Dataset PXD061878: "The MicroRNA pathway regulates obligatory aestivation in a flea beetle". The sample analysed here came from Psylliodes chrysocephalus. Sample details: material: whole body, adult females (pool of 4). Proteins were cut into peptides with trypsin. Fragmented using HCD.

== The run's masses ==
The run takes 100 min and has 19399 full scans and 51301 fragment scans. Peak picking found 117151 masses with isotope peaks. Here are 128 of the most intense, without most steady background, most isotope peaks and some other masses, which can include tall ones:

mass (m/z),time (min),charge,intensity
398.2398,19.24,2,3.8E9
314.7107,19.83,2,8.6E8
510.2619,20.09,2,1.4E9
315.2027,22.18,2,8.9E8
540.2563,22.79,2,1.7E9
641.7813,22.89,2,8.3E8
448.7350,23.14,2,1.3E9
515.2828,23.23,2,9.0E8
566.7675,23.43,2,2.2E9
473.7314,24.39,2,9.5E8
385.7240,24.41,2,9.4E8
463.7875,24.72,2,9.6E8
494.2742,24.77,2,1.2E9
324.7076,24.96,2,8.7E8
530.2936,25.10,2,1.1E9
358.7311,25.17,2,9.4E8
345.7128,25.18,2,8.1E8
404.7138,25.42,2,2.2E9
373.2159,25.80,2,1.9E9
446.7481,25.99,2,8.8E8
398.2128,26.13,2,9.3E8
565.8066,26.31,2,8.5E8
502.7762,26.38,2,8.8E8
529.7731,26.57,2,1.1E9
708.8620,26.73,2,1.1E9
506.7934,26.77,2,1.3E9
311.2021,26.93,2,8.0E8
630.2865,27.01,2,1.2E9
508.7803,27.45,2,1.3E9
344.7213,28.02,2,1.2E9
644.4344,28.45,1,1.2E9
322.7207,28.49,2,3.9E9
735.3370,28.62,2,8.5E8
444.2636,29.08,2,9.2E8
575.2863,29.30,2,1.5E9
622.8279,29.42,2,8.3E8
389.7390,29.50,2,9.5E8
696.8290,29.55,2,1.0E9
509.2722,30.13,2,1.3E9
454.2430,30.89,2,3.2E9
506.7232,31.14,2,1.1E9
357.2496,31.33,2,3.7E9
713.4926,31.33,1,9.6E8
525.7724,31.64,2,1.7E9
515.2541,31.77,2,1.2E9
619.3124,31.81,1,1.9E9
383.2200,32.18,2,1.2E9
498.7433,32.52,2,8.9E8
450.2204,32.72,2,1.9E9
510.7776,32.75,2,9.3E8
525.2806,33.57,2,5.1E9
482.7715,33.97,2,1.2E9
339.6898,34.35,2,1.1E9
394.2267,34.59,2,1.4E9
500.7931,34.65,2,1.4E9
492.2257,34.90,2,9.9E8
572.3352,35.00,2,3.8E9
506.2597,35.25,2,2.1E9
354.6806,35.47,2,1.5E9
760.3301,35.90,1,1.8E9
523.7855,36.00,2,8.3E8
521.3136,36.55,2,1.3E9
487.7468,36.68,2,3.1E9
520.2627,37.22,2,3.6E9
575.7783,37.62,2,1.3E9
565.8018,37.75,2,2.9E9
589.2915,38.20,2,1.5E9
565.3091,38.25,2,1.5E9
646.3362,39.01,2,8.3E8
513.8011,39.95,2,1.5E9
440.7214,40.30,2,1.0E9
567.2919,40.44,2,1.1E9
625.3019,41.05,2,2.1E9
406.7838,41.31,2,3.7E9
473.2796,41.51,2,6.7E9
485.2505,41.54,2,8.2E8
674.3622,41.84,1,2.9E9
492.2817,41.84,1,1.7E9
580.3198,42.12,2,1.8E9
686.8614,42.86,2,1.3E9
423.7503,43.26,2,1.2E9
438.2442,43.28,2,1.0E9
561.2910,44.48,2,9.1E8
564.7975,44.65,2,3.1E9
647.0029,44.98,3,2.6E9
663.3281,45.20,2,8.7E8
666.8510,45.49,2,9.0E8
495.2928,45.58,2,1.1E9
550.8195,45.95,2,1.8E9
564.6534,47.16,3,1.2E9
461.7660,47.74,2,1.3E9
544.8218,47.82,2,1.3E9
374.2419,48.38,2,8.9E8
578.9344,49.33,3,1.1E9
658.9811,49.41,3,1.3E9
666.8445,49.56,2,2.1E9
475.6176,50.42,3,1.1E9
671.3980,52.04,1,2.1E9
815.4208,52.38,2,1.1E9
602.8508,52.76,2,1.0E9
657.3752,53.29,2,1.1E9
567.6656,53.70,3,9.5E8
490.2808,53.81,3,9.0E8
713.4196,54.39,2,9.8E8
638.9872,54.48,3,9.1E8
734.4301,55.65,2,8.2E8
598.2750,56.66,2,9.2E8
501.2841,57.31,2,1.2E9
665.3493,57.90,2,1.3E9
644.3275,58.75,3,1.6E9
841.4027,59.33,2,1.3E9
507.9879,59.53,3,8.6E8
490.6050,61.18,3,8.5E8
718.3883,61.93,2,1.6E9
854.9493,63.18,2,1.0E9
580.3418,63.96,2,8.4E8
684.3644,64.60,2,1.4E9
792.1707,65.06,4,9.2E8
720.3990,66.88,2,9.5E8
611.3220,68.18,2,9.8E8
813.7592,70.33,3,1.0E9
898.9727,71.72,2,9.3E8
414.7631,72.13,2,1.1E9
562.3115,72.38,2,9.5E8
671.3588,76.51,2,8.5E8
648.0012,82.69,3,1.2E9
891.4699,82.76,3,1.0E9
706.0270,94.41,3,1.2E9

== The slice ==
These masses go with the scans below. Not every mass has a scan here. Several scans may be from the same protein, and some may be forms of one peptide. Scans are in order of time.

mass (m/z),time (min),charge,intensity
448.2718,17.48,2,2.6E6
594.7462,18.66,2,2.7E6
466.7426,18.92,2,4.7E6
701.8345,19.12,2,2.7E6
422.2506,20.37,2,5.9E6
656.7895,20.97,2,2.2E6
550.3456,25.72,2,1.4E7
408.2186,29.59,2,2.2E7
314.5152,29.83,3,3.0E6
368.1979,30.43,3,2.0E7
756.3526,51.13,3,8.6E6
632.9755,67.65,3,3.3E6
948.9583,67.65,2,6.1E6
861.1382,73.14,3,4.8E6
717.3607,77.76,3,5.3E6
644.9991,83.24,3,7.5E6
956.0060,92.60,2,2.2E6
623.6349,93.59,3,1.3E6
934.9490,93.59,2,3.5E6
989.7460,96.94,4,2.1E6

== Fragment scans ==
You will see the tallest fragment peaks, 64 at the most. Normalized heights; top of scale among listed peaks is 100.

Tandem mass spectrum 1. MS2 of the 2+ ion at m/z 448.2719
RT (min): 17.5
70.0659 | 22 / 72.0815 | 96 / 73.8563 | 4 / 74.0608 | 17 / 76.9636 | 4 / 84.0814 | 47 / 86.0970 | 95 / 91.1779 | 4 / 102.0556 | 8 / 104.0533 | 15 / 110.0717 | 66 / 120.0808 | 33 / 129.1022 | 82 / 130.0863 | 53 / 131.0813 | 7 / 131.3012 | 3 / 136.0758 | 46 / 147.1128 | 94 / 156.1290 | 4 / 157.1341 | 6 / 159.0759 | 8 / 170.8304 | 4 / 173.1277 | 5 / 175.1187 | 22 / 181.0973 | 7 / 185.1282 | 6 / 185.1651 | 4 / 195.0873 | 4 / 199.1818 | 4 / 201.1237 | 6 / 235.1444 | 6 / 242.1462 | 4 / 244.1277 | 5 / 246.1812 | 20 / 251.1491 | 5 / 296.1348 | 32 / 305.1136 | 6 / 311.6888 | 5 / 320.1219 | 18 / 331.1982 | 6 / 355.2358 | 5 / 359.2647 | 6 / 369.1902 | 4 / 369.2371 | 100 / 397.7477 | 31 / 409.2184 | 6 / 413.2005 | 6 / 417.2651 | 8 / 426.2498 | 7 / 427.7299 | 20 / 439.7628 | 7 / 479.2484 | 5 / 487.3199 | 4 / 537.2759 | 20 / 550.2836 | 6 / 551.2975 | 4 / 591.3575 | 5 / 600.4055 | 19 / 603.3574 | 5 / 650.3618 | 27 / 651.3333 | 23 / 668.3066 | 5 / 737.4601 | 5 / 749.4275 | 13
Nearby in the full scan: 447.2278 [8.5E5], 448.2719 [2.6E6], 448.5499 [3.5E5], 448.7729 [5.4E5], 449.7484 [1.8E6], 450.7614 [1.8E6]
What each peak is:
147.1128  y1 +K
246.1812  y2 +V
359.2647  y3 +L
487.3199  y4 +Q
600.4055  y5 +L
737.4601  y6 +H
369.2371  y6²⁺
397.7477  y7²⁺ +G
159.0759  b2 +TG
296.1348  b3 +H
409.2184  b4 +L
537.2759  b5 +Q
650.3618  b6 +L
749.4275  b7 +V
129.1022  y1-H2O
130.0863  y1-NH3
74.0608  a1
131.0813  a2
439.7628  precursor-NH3²⁺
195.0873  int(GH)
251.1491  int(HL)
355.2358  int(LQL)
72.0815  imm. V
84.0814  imm. K-NH3
86.0970  imm. L/I
110.0717  imm. H
Proposed peptide: TGHLQLVK (confidence 99%)
Source protein: Clathrin heavy chain (PSYICH_LOCUS11920, A0A9P0GDL2)

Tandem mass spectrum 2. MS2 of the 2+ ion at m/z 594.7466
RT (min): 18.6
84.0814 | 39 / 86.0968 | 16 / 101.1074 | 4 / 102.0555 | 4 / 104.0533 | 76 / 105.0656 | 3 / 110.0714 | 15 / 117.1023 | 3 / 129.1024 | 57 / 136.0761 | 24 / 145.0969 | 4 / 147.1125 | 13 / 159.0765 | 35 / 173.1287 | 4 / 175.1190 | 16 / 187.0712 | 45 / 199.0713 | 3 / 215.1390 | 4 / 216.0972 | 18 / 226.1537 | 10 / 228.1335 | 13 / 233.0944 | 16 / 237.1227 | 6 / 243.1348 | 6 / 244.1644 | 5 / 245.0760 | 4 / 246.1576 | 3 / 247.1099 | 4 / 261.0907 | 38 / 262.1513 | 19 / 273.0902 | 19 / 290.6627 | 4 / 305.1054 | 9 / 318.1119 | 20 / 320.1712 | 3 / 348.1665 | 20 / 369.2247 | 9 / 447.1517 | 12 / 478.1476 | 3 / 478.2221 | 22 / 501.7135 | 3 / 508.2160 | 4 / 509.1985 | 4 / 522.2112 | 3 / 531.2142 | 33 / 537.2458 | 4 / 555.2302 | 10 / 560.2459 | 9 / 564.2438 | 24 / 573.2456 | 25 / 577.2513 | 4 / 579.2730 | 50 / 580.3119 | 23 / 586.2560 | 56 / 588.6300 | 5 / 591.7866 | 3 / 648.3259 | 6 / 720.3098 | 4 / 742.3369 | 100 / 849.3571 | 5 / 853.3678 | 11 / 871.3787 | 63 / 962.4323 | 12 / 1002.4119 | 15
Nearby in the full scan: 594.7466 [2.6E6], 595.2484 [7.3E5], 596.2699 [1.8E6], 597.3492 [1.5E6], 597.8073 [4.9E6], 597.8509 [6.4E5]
What each peak is:
175.1190  y1 +R
262.1513  y2 +S
478.2221  y4 +SE
579.2730  y5 +T
742.3369  y6 +Y
871.3787  y7 +E
1002.4119  y8 +M
501.7135  y8²⁺
187.0712  b2 +DA
318.1119  b3 +M
447.1517  b4 +E
853.3678  y7-H2O
159.0765  a2
233.0944  int(ME-CO)
261.0907  int(ME)
102.0555  imm. E
104.0533  imm. M
136.0761  imm. Y
Proposed peptide: DAMEYTSESR (confidence 99%)
Source protein: Clathrin heavy chain (PSYICH_LOCUS11920, A0A9P0GDL2)

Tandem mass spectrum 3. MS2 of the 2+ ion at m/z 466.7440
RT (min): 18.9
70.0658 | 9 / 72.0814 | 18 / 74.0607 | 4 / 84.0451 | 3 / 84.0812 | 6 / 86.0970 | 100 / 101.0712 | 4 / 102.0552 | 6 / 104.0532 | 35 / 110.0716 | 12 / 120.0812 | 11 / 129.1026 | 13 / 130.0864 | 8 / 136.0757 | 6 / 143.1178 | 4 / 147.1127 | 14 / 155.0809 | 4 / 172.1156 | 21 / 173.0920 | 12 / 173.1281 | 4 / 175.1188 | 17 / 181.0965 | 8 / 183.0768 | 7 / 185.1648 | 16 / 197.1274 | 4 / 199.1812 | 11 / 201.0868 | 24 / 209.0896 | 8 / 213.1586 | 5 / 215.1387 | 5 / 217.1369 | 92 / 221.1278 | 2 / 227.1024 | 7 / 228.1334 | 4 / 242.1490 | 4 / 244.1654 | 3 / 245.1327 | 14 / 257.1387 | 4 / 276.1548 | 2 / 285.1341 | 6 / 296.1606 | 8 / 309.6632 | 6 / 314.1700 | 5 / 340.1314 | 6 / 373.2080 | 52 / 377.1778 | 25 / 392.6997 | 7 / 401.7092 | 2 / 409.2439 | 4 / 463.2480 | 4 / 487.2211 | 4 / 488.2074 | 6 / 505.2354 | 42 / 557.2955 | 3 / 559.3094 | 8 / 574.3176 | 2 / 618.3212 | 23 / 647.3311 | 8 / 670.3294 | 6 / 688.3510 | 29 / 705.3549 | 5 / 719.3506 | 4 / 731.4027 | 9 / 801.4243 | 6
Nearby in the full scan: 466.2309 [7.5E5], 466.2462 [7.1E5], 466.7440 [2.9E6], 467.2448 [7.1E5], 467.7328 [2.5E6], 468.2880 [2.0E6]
What each peak is:
147.1127  y1 +K
276.1548  y2 +E
373.2080  y3 +P
559.3094  y5 +SV
688.3510  y6 +E
245.1327  b2 +MI
129.1026  y1-H2O
130.0864  y1-NH3
217.1369  a2
197.1274  int(VP)
227.1024  int(PE)
70.0658  imm. P
72.0814  imm. V
84.0451  imm. E-H2O
84.0812  imm. K-NH3
86.0970  imm. L/I
102.0552  imm. E
104.0532  imm. M
Proposed peptide: MIESVPEK (confidence 95%)
Source protein: (3R)-3-hydroxyacyl-CoA dehydrogenase (PSYICH_LOCUS10831, A0A9P0D606)

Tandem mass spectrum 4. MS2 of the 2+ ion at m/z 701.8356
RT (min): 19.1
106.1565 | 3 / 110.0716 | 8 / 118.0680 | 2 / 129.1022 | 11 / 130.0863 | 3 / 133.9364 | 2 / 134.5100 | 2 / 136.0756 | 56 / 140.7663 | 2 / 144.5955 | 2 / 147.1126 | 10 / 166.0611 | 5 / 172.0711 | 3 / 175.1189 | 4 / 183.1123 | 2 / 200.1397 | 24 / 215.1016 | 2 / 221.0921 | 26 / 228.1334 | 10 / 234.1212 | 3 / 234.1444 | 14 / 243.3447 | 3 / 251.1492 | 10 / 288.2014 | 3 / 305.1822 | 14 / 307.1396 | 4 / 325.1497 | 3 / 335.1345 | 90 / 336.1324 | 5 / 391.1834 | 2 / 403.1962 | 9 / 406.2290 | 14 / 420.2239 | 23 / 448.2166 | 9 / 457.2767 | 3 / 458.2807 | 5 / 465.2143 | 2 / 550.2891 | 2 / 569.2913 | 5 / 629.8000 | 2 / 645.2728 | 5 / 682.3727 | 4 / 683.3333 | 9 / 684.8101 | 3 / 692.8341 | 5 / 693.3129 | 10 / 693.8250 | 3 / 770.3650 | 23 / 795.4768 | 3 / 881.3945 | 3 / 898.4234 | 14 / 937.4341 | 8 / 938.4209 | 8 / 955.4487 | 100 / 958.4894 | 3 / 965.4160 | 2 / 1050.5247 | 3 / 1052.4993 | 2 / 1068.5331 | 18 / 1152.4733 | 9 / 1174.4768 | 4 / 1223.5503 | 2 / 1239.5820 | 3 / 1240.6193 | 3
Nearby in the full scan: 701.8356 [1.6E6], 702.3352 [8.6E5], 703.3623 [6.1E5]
What each peak is:
147.1126  y1 +K
234.1444  y2 +S
305.1822  y3 +A
406.2290  y4 +T
569.2913  y5 +Y
683.3333  y6 +N
770.3650  y7 +S
898.4234  y8 +Q
955.4487  y9 +G
1068.5331  y10 +I
1239.5820  y12 +GN
221.0921  b2 +YG
335.1345  b3 +N
448.2166  b4 +I
129.1022  y1-H2O
130.0863  y1-NH3
881.3945  y8-NH3
937.4341  y9-H2O
938.4209  y9-NH3
1050.5247  y10-H2O
307.1396  a3
420.2239  a4
692.8341  precursor-H2O²⁺
693.3129  precursor-NH3²⁺
172.0711  int(GN)
200.1397  int(NI-CO)
228.1334  int(NI)
136.0756  imm. Y
Proposed peptide: YGNIGQSNYTASK (confidence 99%)
Source protein: (3R)-3-hydroxyacyl-CoA dehydrogenase (PSYICH_LOCUS10831, A0A9P0D606)

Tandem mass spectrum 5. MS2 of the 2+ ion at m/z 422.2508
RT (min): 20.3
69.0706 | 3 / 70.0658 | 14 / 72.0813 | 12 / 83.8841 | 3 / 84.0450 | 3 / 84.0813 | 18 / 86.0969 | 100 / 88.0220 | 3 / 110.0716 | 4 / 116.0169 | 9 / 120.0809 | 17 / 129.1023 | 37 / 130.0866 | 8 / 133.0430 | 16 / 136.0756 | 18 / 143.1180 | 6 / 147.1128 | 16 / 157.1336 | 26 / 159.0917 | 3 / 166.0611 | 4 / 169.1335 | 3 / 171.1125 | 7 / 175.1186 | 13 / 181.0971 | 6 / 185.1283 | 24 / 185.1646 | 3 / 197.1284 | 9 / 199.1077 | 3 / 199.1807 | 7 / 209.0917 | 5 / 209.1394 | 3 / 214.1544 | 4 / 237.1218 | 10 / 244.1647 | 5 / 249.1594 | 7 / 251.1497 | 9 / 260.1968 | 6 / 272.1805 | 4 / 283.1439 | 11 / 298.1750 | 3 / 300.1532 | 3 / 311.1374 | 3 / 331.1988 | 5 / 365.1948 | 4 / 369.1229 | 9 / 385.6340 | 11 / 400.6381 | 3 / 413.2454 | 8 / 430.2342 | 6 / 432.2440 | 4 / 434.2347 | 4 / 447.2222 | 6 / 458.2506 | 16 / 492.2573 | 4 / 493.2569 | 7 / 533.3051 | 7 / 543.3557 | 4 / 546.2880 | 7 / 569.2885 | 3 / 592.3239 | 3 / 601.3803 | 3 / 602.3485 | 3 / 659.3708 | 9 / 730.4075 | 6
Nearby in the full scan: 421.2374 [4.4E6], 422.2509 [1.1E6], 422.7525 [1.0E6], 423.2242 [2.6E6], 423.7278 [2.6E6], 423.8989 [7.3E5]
What each peak is:
147.1128  y1 +K
447.2222  y4 +NAD
546.2880  y5 +V
659.3708  y6 +I
730.4075  y7 +A
185.1283  b2 +IA
129.1023  y1-H2O
130.0866  y1-NH3
157.1336  a2
413.2454  precursor-H2O²⁺
72.0813  imm. V
84.0813  imm. K-NH3
86.0969  imm. L/I
Proposed peptide: IAIVNADK (confidence 99%)
Source protein: ATP-binding cassette sub-family E member 1 (PSYICH_LOCUS8465, A0A9P0CXC8)

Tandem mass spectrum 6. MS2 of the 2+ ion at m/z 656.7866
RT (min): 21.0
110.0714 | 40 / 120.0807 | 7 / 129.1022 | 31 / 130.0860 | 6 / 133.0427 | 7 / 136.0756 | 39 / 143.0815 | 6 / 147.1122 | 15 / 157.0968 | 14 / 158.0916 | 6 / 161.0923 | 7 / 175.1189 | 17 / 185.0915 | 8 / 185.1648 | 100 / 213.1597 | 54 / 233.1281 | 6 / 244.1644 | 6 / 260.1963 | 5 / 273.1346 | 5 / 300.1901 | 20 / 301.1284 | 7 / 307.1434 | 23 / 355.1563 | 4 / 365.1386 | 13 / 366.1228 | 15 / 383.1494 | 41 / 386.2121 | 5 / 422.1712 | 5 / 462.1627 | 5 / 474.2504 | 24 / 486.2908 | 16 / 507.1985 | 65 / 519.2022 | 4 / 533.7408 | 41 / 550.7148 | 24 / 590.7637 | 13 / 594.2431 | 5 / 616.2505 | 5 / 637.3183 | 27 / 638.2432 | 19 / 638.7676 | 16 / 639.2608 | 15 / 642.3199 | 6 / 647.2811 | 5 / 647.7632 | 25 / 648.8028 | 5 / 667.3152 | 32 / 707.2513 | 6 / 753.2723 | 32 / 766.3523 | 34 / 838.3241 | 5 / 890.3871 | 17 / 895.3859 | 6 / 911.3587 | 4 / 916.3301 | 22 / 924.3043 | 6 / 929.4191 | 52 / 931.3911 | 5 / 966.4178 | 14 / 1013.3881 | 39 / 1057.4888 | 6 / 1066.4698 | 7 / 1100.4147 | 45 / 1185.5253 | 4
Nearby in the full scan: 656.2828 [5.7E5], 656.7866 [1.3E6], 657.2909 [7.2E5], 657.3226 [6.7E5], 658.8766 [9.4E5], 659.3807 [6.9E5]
What each peak is:
175.1189  y1 +R
474.2504  y4 +PAM
637.3183  y5 +Y
766.3523  y6 +E
929.4191  y7 +Y
1066.4698  y8 +H
533.7408  y8²⁺
590.7637  y9²⁺ +N
383.1494  b3 +MNH
838.3241  b6 +YEY
158.0916  y1-NH3
365.1386  b3-H2O
366.1228  b3-NH3
355.1563  a3
647.2811  precursor-H2O²⁺
647.7632  precursor-NH3²⁺
110.0714  imm. H
136.0756  imm. Y
Proposed peptide: MNHYEYPAMR picked at isotope +1 (confidence 99%)
Source protein: ATP-binding cassette sub-family E member 1 (PSYICH_LOCUS8465, A0A9P0CXC8)

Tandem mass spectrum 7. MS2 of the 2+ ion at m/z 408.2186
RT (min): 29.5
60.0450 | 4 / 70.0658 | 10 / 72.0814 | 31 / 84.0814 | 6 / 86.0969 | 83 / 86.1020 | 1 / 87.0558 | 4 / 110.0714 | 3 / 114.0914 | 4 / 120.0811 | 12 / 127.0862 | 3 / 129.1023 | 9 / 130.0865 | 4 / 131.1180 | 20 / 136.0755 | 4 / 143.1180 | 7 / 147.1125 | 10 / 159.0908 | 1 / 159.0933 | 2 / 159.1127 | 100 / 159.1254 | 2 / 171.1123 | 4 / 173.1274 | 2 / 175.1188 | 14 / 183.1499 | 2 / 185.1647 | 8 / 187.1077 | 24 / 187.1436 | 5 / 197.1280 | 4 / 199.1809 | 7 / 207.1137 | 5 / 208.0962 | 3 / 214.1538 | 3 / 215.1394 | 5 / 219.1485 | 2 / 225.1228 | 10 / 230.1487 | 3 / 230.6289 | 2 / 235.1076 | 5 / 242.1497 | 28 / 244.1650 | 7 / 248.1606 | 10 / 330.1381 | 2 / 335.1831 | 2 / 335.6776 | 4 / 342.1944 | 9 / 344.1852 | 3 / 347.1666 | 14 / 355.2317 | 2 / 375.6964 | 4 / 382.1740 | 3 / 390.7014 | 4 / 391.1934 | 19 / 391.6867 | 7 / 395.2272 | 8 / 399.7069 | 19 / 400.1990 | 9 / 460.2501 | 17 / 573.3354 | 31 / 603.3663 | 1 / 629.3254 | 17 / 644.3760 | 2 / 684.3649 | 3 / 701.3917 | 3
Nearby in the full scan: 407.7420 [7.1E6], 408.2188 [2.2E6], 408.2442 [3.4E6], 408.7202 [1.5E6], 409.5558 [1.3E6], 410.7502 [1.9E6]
What each peak is:
147.1125  y1 +K
248.1606  y2 +T
395.2272  y3 +F
629.3254  y5 +SF
187.1077  b2 +SV
129.1023  y1-H2O
130.0865  y1-NH3
230.1487  y2-H2O
60.0450  a1
159.1127  a2
399.7069  precursor-NH3²⁺
382.1740  int(SFF)
72.0814  imm. V
84.0814  imm. K-NH3
120.0811  imm. F
Proposed peptide: SVSFFTK (confidence 90%)
Source protein: Clathrin heavy chain (PSYICH_LOCUS11920, A0A9P0GDL2)

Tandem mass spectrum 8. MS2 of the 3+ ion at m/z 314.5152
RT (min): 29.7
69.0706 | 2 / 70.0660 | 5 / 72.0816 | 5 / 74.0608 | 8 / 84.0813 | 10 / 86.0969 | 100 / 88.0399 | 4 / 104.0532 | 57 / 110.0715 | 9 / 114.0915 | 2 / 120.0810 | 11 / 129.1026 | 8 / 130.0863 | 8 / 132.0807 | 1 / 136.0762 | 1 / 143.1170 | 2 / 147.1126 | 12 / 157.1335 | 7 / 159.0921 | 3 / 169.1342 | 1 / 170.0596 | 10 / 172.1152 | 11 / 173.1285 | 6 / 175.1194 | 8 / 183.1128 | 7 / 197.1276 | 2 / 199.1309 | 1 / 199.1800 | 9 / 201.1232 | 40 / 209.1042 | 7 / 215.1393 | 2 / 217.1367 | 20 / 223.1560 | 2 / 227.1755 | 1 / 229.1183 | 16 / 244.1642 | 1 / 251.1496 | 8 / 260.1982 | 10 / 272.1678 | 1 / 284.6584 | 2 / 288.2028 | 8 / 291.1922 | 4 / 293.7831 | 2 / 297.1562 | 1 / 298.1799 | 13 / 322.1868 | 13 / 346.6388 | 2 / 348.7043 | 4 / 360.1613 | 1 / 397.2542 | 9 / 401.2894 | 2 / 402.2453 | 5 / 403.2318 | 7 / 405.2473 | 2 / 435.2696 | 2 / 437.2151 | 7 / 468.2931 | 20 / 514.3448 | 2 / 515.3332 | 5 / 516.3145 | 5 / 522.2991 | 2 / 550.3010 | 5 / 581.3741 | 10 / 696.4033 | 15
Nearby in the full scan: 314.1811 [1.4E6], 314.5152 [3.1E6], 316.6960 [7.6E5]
What each peak is:
147.1126  y1 +K
74.0608  y1²⁺
260.1982  y2 +I
397.2542  y3 +H
199.1309  y3²⁺
468.2931  y4 +A
581.3741  y5 +L
291.1922  y5²⁺
696.4033  y6 +D
348.7043  y6²⁺
405.2473  y7²⁺ +L
360.1613  b3 +MLD
129.1026  y1-H2O
130.0863  y1-NH3
217.1367  a2
201.1232  int(LD-CO)
209.1042  int(AH)
223.1560  int(HI-CO)
229.1183  int(LD)
251.1496  int(HI)
322.1868  int(LAH)
435.2696  int(LAHI)
437.2151  int(DLAH)
84.0813  imm. K-NH3
86.0969  imm. L/I
88.0399  imm. D
104.0532  imm. M
110.0715  imm. H
Proposed peptide: MLDLAHIK picked at isotope +1 (confidence 99%)
Source protein: ATP-binding cassette sub-family E member 1 (PSYICH_LOCUS8465, A0A9P0CXC8)

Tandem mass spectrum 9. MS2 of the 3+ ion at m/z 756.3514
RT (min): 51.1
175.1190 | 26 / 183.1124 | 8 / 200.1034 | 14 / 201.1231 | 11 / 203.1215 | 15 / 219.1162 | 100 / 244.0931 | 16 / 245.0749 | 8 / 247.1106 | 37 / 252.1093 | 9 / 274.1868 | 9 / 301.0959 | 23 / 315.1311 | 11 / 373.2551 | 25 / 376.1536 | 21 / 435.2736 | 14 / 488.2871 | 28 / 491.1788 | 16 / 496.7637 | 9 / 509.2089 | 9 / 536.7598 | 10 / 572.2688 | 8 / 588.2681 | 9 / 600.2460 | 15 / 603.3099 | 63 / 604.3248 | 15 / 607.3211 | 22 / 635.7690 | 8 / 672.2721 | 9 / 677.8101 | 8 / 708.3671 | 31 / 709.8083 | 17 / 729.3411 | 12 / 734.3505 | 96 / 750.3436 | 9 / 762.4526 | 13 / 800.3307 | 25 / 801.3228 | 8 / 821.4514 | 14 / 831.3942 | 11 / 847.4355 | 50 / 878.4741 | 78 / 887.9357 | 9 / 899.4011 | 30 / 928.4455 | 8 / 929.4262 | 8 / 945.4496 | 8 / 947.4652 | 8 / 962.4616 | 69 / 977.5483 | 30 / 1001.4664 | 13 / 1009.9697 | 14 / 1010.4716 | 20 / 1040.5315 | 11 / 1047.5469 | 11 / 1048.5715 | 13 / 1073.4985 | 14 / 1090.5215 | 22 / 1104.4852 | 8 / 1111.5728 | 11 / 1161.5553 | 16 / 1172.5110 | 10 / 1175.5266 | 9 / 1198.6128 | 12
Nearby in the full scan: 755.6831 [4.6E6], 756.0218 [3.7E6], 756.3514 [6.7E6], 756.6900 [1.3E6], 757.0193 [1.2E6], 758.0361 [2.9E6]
What each peak is: no ion series assigned
Proposed peptide: not identified

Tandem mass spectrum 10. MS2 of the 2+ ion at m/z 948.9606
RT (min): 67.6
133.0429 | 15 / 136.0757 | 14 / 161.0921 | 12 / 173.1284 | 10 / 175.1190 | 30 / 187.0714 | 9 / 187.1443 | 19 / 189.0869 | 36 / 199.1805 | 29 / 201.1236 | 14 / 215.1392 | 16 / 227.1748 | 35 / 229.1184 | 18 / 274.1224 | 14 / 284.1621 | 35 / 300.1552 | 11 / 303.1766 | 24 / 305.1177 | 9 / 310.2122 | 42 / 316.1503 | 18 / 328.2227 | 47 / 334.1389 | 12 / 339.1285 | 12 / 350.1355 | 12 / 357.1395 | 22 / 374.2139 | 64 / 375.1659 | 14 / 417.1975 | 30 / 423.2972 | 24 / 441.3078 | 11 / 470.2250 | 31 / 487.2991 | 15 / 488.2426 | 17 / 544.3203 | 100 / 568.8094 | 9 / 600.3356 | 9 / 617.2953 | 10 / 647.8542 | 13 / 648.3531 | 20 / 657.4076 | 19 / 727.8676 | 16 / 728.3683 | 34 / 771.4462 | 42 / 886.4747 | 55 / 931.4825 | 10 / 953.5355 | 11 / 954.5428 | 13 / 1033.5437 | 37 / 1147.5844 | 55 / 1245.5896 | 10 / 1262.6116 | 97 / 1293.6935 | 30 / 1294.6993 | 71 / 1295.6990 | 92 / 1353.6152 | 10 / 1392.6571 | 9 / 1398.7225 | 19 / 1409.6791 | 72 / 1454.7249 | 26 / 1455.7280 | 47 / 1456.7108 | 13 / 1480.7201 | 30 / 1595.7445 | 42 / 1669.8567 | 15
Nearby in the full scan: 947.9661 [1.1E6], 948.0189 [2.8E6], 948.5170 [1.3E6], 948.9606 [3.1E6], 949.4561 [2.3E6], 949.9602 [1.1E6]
What each peak is:
175.1190  y1 +R
303.1766  y2 +Q
374.2139  y3 +A
487.2991  y4 +L
544.3203  y5 +G
657.4076  y6 +I
771.4462  y7 +N
886.4747  y8 +D
1033.5437  y9 +F
1147.5844  y10 +N
1262.6116  y11 +D
1409.6791  y12 +F
1480.7201  y13 +A
1595.7445  y14 +D
189.0869  b2 +TS
417.1975  b4 +ID
1245.5896  y11-NH3
1392.6571  y12-NH3
284.1621  b3-H2O
470.2250  b5-H2O
617.2953  b6-H2O
161.0921  a2
173.1284  int(SI-CO)
187.0714  int(DA)
201.1236  int(SI)
229.1184  int(ID)
300.1552  int(IDA)
316.1503  int(SID)
334.1389  int(DAF)
Proposed peptide: TSIDAFDNFDNIGLAQR (confidence 99%)
Source protein: Clathrin heavy chain (PSYICH_LOCUS11920, A0A9P0GDL2)

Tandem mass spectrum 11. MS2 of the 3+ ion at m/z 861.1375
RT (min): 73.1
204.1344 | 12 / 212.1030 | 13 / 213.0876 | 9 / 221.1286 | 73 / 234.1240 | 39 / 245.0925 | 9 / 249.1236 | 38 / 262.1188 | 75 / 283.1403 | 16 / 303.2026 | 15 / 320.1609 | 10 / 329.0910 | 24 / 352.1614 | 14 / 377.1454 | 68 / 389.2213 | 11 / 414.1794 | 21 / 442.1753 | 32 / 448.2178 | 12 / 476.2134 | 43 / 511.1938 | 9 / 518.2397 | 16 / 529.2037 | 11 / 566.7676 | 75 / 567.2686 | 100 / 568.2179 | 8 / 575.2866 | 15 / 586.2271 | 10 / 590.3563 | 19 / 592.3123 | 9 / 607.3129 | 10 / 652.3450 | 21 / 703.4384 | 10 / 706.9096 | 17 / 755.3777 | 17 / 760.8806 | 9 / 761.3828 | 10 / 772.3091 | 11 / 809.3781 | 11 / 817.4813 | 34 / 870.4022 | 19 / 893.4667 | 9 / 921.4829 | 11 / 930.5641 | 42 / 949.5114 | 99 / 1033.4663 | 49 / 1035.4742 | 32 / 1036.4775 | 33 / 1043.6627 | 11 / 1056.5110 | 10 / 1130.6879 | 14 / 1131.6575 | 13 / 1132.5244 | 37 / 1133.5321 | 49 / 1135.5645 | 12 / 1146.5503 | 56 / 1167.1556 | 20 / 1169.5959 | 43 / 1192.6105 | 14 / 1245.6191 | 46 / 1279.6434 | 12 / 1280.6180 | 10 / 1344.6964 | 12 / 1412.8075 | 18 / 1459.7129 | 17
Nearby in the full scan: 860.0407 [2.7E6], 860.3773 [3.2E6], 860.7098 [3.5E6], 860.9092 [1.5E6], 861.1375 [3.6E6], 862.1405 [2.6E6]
What each peak is:
204.1344  y2 +GK
303.2026  y3 +V
590.3563  y6 +SSI
703.4384  y7 +I
817.4813  y8 +N
930.5641  y9 +I
1130.6879  y11 +SI
1412.8075  y14 +PNA
706.9096  y14²⁺
1167.1556  y23²⁺
249.1236  b2 +TF
320.1609  b3 +A
1056.5110  b10
1169.5959  b11 +L
760.8806  b15-H2O²⁺
221.1286  a2
283.1403  int(PNA)
761.3828  b15-H2O²⁺ isotope
Proposed peptide: TFANSIVEHGLPNASIINISSIVGK (confidence 99%)
Source protein: (3R)-3-hydroxyacyl-CoA dehydrogenase (PSYICH_LOCUS10831, A0A9P0D606)

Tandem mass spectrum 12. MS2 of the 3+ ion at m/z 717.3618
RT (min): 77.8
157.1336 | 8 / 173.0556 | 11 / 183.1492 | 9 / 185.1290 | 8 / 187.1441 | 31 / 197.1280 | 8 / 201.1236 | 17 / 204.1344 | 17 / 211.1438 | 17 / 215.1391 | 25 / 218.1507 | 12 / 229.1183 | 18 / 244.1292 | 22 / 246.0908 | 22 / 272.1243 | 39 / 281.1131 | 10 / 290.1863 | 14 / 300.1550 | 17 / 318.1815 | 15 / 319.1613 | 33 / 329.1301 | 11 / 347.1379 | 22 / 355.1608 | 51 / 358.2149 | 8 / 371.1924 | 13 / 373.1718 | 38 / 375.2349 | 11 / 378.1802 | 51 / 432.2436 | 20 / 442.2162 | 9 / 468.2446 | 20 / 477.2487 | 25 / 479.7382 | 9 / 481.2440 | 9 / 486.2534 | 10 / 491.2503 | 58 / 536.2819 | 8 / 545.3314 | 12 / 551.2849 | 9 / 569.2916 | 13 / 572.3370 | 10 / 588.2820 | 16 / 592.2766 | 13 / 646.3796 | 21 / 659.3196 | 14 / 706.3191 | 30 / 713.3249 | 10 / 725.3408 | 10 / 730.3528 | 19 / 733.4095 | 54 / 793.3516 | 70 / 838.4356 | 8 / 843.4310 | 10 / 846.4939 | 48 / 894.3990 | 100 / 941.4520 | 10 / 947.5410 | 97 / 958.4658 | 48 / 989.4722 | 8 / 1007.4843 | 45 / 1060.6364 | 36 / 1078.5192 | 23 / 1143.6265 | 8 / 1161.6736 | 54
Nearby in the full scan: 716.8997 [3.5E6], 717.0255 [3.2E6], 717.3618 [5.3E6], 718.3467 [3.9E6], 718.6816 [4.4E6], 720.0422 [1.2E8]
What each peak is:
218.1507  y2 +AK
378.1802  y3 +C[Carbamidomethyl]
477.2487  y4 +V
592.2766  y5 +D
706.3191  y6 +N
793.3516  y7 +S
894.3990  y8 +T
1007.4843  y9 +L
1078.5192  y10 +A
246.0908  b2 +MN
347.1379  b3 +T
588.2820  b5 +LQ
659.3196  b6 +A
730.3528  b7 +A
958.4658  b9 +LD
201.1236  y2-NH3
989.4722  y9-H2O
329.1301  b3-H2O
442.2162  b4-H2O
713.3249  b7-NH3
300.1550  int(ALD)
371.1924  int(AALD)
Proposed peptide: MNTLQAALDLALTSNDVC[Carbamidomethyl]AK picked at isotope +1 (confidence 99%)
Source protein: Peptidase S1 domain-containing protein (PSYICH_LOCUS10365, A0A9P0D016)

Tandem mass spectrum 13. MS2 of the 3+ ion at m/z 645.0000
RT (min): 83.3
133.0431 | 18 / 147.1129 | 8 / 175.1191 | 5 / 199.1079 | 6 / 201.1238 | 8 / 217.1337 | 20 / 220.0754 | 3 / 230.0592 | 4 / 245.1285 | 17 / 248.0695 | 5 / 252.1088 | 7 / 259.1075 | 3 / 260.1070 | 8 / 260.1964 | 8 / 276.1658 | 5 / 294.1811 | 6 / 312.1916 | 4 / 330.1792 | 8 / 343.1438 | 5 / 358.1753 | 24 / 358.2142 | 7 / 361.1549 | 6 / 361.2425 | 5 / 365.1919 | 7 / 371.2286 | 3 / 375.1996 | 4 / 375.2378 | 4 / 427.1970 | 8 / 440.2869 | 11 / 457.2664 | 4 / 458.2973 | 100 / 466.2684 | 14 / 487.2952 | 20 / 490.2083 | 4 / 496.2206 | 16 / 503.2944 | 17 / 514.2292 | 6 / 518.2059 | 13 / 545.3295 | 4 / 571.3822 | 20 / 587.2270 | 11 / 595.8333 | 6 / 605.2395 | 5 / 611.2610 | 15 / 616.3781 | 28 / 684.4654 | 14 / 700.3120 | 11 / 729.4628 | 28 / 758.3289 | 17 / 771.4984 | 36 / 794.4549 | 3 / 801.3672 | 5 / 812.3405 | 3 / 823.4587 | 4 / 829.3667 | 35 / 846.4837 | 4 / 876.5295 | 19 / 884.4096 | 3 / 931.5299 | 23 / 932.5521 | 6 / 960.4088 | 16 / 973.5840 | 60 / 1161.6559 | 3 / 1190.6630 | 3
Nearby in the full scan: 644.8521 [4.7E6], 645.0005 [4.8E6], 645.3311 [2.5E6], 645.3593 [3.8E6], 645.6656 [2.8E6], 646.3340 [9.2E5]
What each peak is:
175.1191  y1 +R
276.1658  y2 +T
375.2378  y3 +V
503.2944  y4 +Q
616.3781  y5 +I
729.4628  y6 +L
876.5295  y7 +F
973.5840  y8 +P
487.2952  y8²⁺
252.1088  b2 +HN
365.1919  b3 +I
611.2610  b5 +MD
758.3289  b6 +F
829.3667  b7 +A
960.4088  b8 +M
812.3405  b7-NH3
801.3672  a7
358.2142  int(PFL)
Proposed peptide: HNIMDFAMPFLIQVTR (confidence 99%)
Source protein: Clathrin heavy chain (PSYICH_LOCUS11920, A0A9P0GDL2)

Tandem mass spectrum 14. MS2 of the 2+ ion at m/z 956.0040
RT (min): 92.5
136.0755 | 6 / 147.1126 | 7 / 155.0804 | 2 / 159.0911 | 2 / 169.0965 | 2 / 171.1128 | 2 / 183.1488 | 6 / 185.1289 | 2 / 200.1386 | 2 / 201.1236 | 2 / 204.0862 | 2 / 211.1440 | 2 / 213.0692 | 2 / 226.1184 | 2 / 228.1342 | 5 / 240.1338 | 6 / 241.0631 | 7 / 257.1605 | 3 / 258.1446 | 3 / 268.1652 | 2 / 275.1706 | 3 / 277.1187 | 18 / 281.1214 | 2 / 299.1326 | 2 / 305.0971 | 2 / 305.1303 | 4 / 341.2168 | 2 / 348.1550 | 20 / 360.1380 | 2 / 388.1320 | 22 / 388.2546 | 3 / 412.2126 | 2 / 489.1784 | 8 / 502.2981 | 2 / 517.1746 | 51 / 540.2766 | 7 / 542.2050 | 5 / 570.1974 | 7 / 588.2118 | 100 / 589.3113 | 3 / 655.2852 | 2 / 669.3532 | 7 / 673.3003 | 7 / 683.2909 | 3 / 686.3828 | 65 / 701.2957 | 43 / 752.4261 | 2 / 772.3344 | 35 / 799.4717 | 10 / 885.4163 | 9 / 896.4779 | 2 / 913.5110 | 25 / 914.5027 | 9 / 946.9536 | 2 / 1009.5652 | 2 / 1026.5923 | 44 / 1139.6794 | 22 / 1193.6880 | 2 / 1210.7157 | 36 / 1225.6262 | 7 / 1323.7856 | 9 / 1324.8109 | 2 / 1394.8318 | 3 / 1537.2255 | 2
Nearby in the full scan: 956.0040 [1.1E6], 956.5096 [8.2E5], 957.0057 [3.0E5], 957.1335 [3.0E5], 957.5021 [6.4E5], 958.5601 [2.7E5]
What each peak is:
147.1126  y1 +K
275.1706  y2 +Q
388.2546  y3 +L
502.2981  y4 +N
686.3828  y6 +PS
799.4717  y7 +L
913.5110  y8 +N
1026.5923  y9 +I
1139.6794  y10 +I
1210.7157  y11 +A
1394.8318  y13 +AI
241.0631  b2 +C[Pyro-carbamidomethyl]P
388.1320  b3 +F
517.1746  b4 +E
588.2118  b5 +A
701.2957  b6 +I
772.3344  b7 +A
885.4163  b8 +I
1225.6262  b11 +INL
257.1605  y2-H2O
258.1446  y2-NH3
669.3532  y6-NH3
896.4779  y8-NH3
1009.5652  y9-NH3
1193.6880  y11-NH3
570.1974  b5-H2O
683.2909  b6-H2O
213.0692  a2
360.1380  a3
489.1784  a4
673.3003  a6
183.1488  int(LP-CO)
185.1289  int(AI)
200.1386  int(IN-CO)
211.1440  int(LP)
228.1342  int(IN)
277.1187  int(FE)
281.1214  int(PSN-H2O)
299.1326  int(PSN)
341.2168  int(IIN)
348.1550  int(FEA)
540.2766  int(PSNLQ)
Proposed peptide: C[Pyro-carbamidomethyl]PFEAIAIINLPSNLQK (confidence 75%)
Source protein: ATP-binding cassette sub-family E member 1 (PSYICH_LOCUS8465, A0A9P0CXC8), if the peptide is right

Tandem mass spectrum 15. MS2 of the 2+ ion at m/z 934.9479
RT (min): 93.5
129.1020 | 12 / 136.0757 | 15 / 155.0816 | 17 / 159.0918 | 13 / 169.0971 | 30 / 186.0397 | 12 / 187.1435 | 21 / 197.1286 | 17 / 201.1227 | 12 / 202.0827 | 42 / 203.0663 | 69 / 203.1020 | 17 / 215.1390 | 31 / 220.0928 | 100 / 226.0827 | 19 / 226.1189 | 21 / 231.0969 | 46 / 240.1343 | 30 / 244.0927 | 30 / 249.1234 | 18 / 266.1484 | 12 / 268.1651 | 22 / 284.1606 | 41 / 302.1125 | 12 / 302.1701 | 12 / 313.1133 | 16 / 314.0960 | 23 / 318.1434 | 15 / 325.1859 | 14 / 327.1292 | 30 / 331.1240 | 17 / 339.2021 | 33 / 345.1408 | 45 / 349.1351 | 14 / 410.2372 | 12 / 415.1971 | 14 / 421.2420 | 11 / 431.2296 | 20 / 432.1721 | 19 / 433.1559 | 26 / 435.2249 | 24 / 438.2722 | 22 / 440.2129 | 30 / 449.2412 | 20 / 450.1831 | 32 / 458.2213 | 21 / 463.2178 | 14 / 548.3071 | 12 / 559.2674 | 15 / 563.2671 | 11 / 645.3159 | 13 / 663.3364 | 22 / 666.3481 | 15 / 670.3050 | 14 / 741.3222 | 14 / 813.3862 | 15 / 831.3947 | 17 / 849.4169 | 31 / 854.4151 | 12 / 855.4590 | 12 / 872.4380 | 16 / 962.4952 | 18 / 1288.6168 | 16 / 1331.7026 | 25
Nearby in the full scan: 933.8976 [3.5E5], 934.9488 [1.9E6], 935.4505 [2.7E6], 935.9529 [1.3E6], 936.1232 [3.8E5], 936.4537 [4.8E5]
What each peak is:
220.0928  y2 +NS
349.1351  y3 +E
450.1831  y4 +T
563.2671  y5 +I
201.1227  b2 +LS
302.1701  b3 +T
449.2412  b4 +F
548.3071  b5 +V
663.3364  b6 +D
849.4169  b7 +W
962.4952  b8 +I
202.0827  y2-H2O
203.0663  y2-NH3
331.1240  y3-H2O
432.1721  y4-H2O
433.1559  y4-NH3
284.1606  b3-H2O
431.2296  b4-H2O
645.3159  b6-H2O
831.3947  b7-H2O
1288.6168  b11-H2O
421.2420  a4
187.1435  int(TI-CO)
197.1286  int(TI-H2O)
203.1020  int(TE-CO)
215.1390  int(TI)
231.0969  int(TE)
244.0927  int(DQ)
249.1234  int(TF)
302.1125  int(DW)
327.1292  int(DQT-H2O)
345.1408  int(DQT)
415.1971  int(DWI)
435.2249  int(STFV)
458.2213  int(IDQT)
463.2178  int(TFVD)
159.0918  imm. W
Proposed peptide: LSTFVDWIDQTITENS (confidence 99%)
Source protein: Peptidase S1 domain-containing protein (PSYICH_LOCUS10365, A0A9P0D016)

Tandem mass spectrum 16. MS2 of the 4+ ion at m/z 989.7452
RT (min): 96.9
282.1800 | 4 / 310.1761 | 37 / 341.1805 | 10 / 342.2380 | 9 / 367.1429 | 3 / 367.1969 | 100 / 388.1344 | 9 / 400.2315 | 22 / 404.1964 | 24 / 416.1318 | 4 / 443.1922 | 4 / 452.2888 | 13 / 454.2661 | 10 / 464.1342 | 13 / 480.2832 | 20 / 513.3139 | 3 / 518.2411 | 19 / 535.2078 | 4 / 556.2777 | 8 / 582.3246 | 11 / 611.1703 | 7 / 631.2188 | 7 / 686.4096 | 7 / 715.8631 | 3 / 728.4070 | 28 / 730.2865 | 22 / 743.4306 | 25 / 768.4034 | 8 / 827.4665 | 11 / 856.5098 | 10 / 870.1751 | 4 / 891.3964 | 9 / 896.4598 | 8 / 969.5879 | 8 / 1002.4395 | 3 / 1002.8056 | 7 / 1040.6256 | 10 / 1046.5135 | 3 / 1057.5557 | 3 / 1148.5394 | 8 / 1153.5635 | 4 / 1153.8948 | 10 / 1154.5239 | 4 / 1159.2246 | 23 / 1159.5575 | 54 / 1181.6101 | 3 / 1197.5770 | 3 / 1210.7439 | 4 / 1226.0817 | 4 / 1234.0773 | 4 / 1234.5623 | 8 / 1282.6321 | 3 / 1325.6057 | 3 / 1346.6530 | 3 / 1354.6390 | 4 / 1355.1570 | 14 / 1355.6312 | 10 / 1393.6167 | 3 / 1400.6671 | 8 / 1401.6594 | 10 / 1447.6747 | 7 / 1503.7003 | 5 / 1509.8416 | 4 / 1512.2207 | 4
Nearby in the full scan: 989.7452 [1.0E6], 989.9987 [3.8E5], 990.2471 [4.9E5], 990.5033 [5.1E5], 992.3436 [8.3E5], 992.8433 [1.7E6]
What each peak is: no ion series assigned
Proposed peptide: no reliable match

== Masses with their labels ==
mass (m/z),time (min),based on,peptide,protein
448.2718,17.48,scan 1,TGHLQLVK,Clathrin heavy chain (A0A9P0GDL2)
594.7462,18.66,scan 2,DAMEYTSESR,Clathrin heavy chain (A0A9P0GDL2)
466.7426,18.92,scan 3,MIESVPEK,(3R)-3-hydroxyacyl-CoA dehydrogenase (A0A9P0D606)
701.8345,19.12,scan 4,YGNIGQSNYTASK,(3R)-3-hydroxyacyl-CoA dehydrogenase (A0A9P0D606)
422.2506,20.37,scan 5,IAIVNADK,ATP-binding cassette sub-family E member 1 (A0A9P0CXC8)
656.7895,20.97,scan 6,MNHYEYPAMR picked at isotope +1,ATP-binding cassette sub-family E member 1 (A0A9P0CXC8)
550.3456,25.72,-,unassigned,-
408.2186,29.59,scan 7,SVSFFTK,Clathrin heavy chain (A0A9P0GDL2)
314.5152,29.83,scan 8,MLDLAHIK picked at isotope +1,ATP-binding cassette sub-family E member 1 (A0A9P0CXC8)
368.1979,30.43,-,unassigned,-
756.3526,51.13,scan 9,unassigned,-
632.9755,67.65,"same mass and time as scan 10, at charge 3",TSIDAFDNFDNIGLAQR,Clathrin heavy chain (A0A9P0GDL2)
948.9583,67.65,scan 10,TSIDAFDNFDNIGLAQR,Clathrin heavy chain (A0A9P0GDL2)
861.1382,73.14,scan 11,TFANSIVEHGLPNASIINISSIVGK,(3R)-3-hydroxyacyl-CoA dehydrogenase (A0A9P0D606)
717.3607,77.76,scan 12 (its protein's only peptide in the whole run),MNTLQAALDLALTSNDVC[Carbamidomethyl]AK picked at isotope +1,Peptidase S1 domain-containing protein (A0A9P0D016) (rests on one peptide)
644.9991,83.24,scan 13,HNIMDFAMPFLIQVTR,Clathrin heavy chain (A0A9P0GDL2)
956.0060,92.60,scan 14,C[Pyro-carbamidomethyl]PFEAIAIINLPSNLQK (uncertain),"ATP-binding cassette sub-family E member 1 (A0A9P0CXC8), if the peptide is right"
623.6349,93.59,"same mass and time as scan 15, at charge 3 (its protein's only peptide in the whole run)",LSTFVDWIDQTITENS,Peptidase S1 domain-containing protein (A0A9P0D016) (rests on one peptide)
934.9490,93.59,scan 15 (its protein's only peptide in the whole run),LSTFVDWIDQTITENS,Peptidase S1 domain-containing protein (A0A9P0D016) (rests on one peptide)
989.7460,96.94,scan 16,unassigned,-

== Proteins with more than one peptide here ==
- Scans 1, 2, 7, 10 and 13: 5 peptides of Clathrin heavy chain (PSYICH_LOCUS11920, A0A9P0GDL2). These scans cover residues 1442-1456, 1489-1505, 1543-1552 and 1596-1611 of its 1684 residues.
- Scans 3, 4 and 11: 3 peptides of (3R)-3-hydroxyacyl-CoA dehydrogenase (PSYICH_LOCUS10831, A0A9P0D606). These scans cover residues 125-162 and 195-202 of its 247 residues.
- Scans 5, 6 and 8: 3 peptides of ATP-binding cassette sub-family E member 1 (PSYICH_LOCUS8465, A0A9P0CXC8). These scans cover residues 16-23, 211-218 and 353-362 of its 608 residues. Scan 14 may belong here too.
- Scans 12 and 15: 2 peptides of Peptidase S1 domain-containing protein (PSYICH_LOCUS10365, A0A9P0D016). These scans cover residues 165-184 and 249-264 of its 264 residues.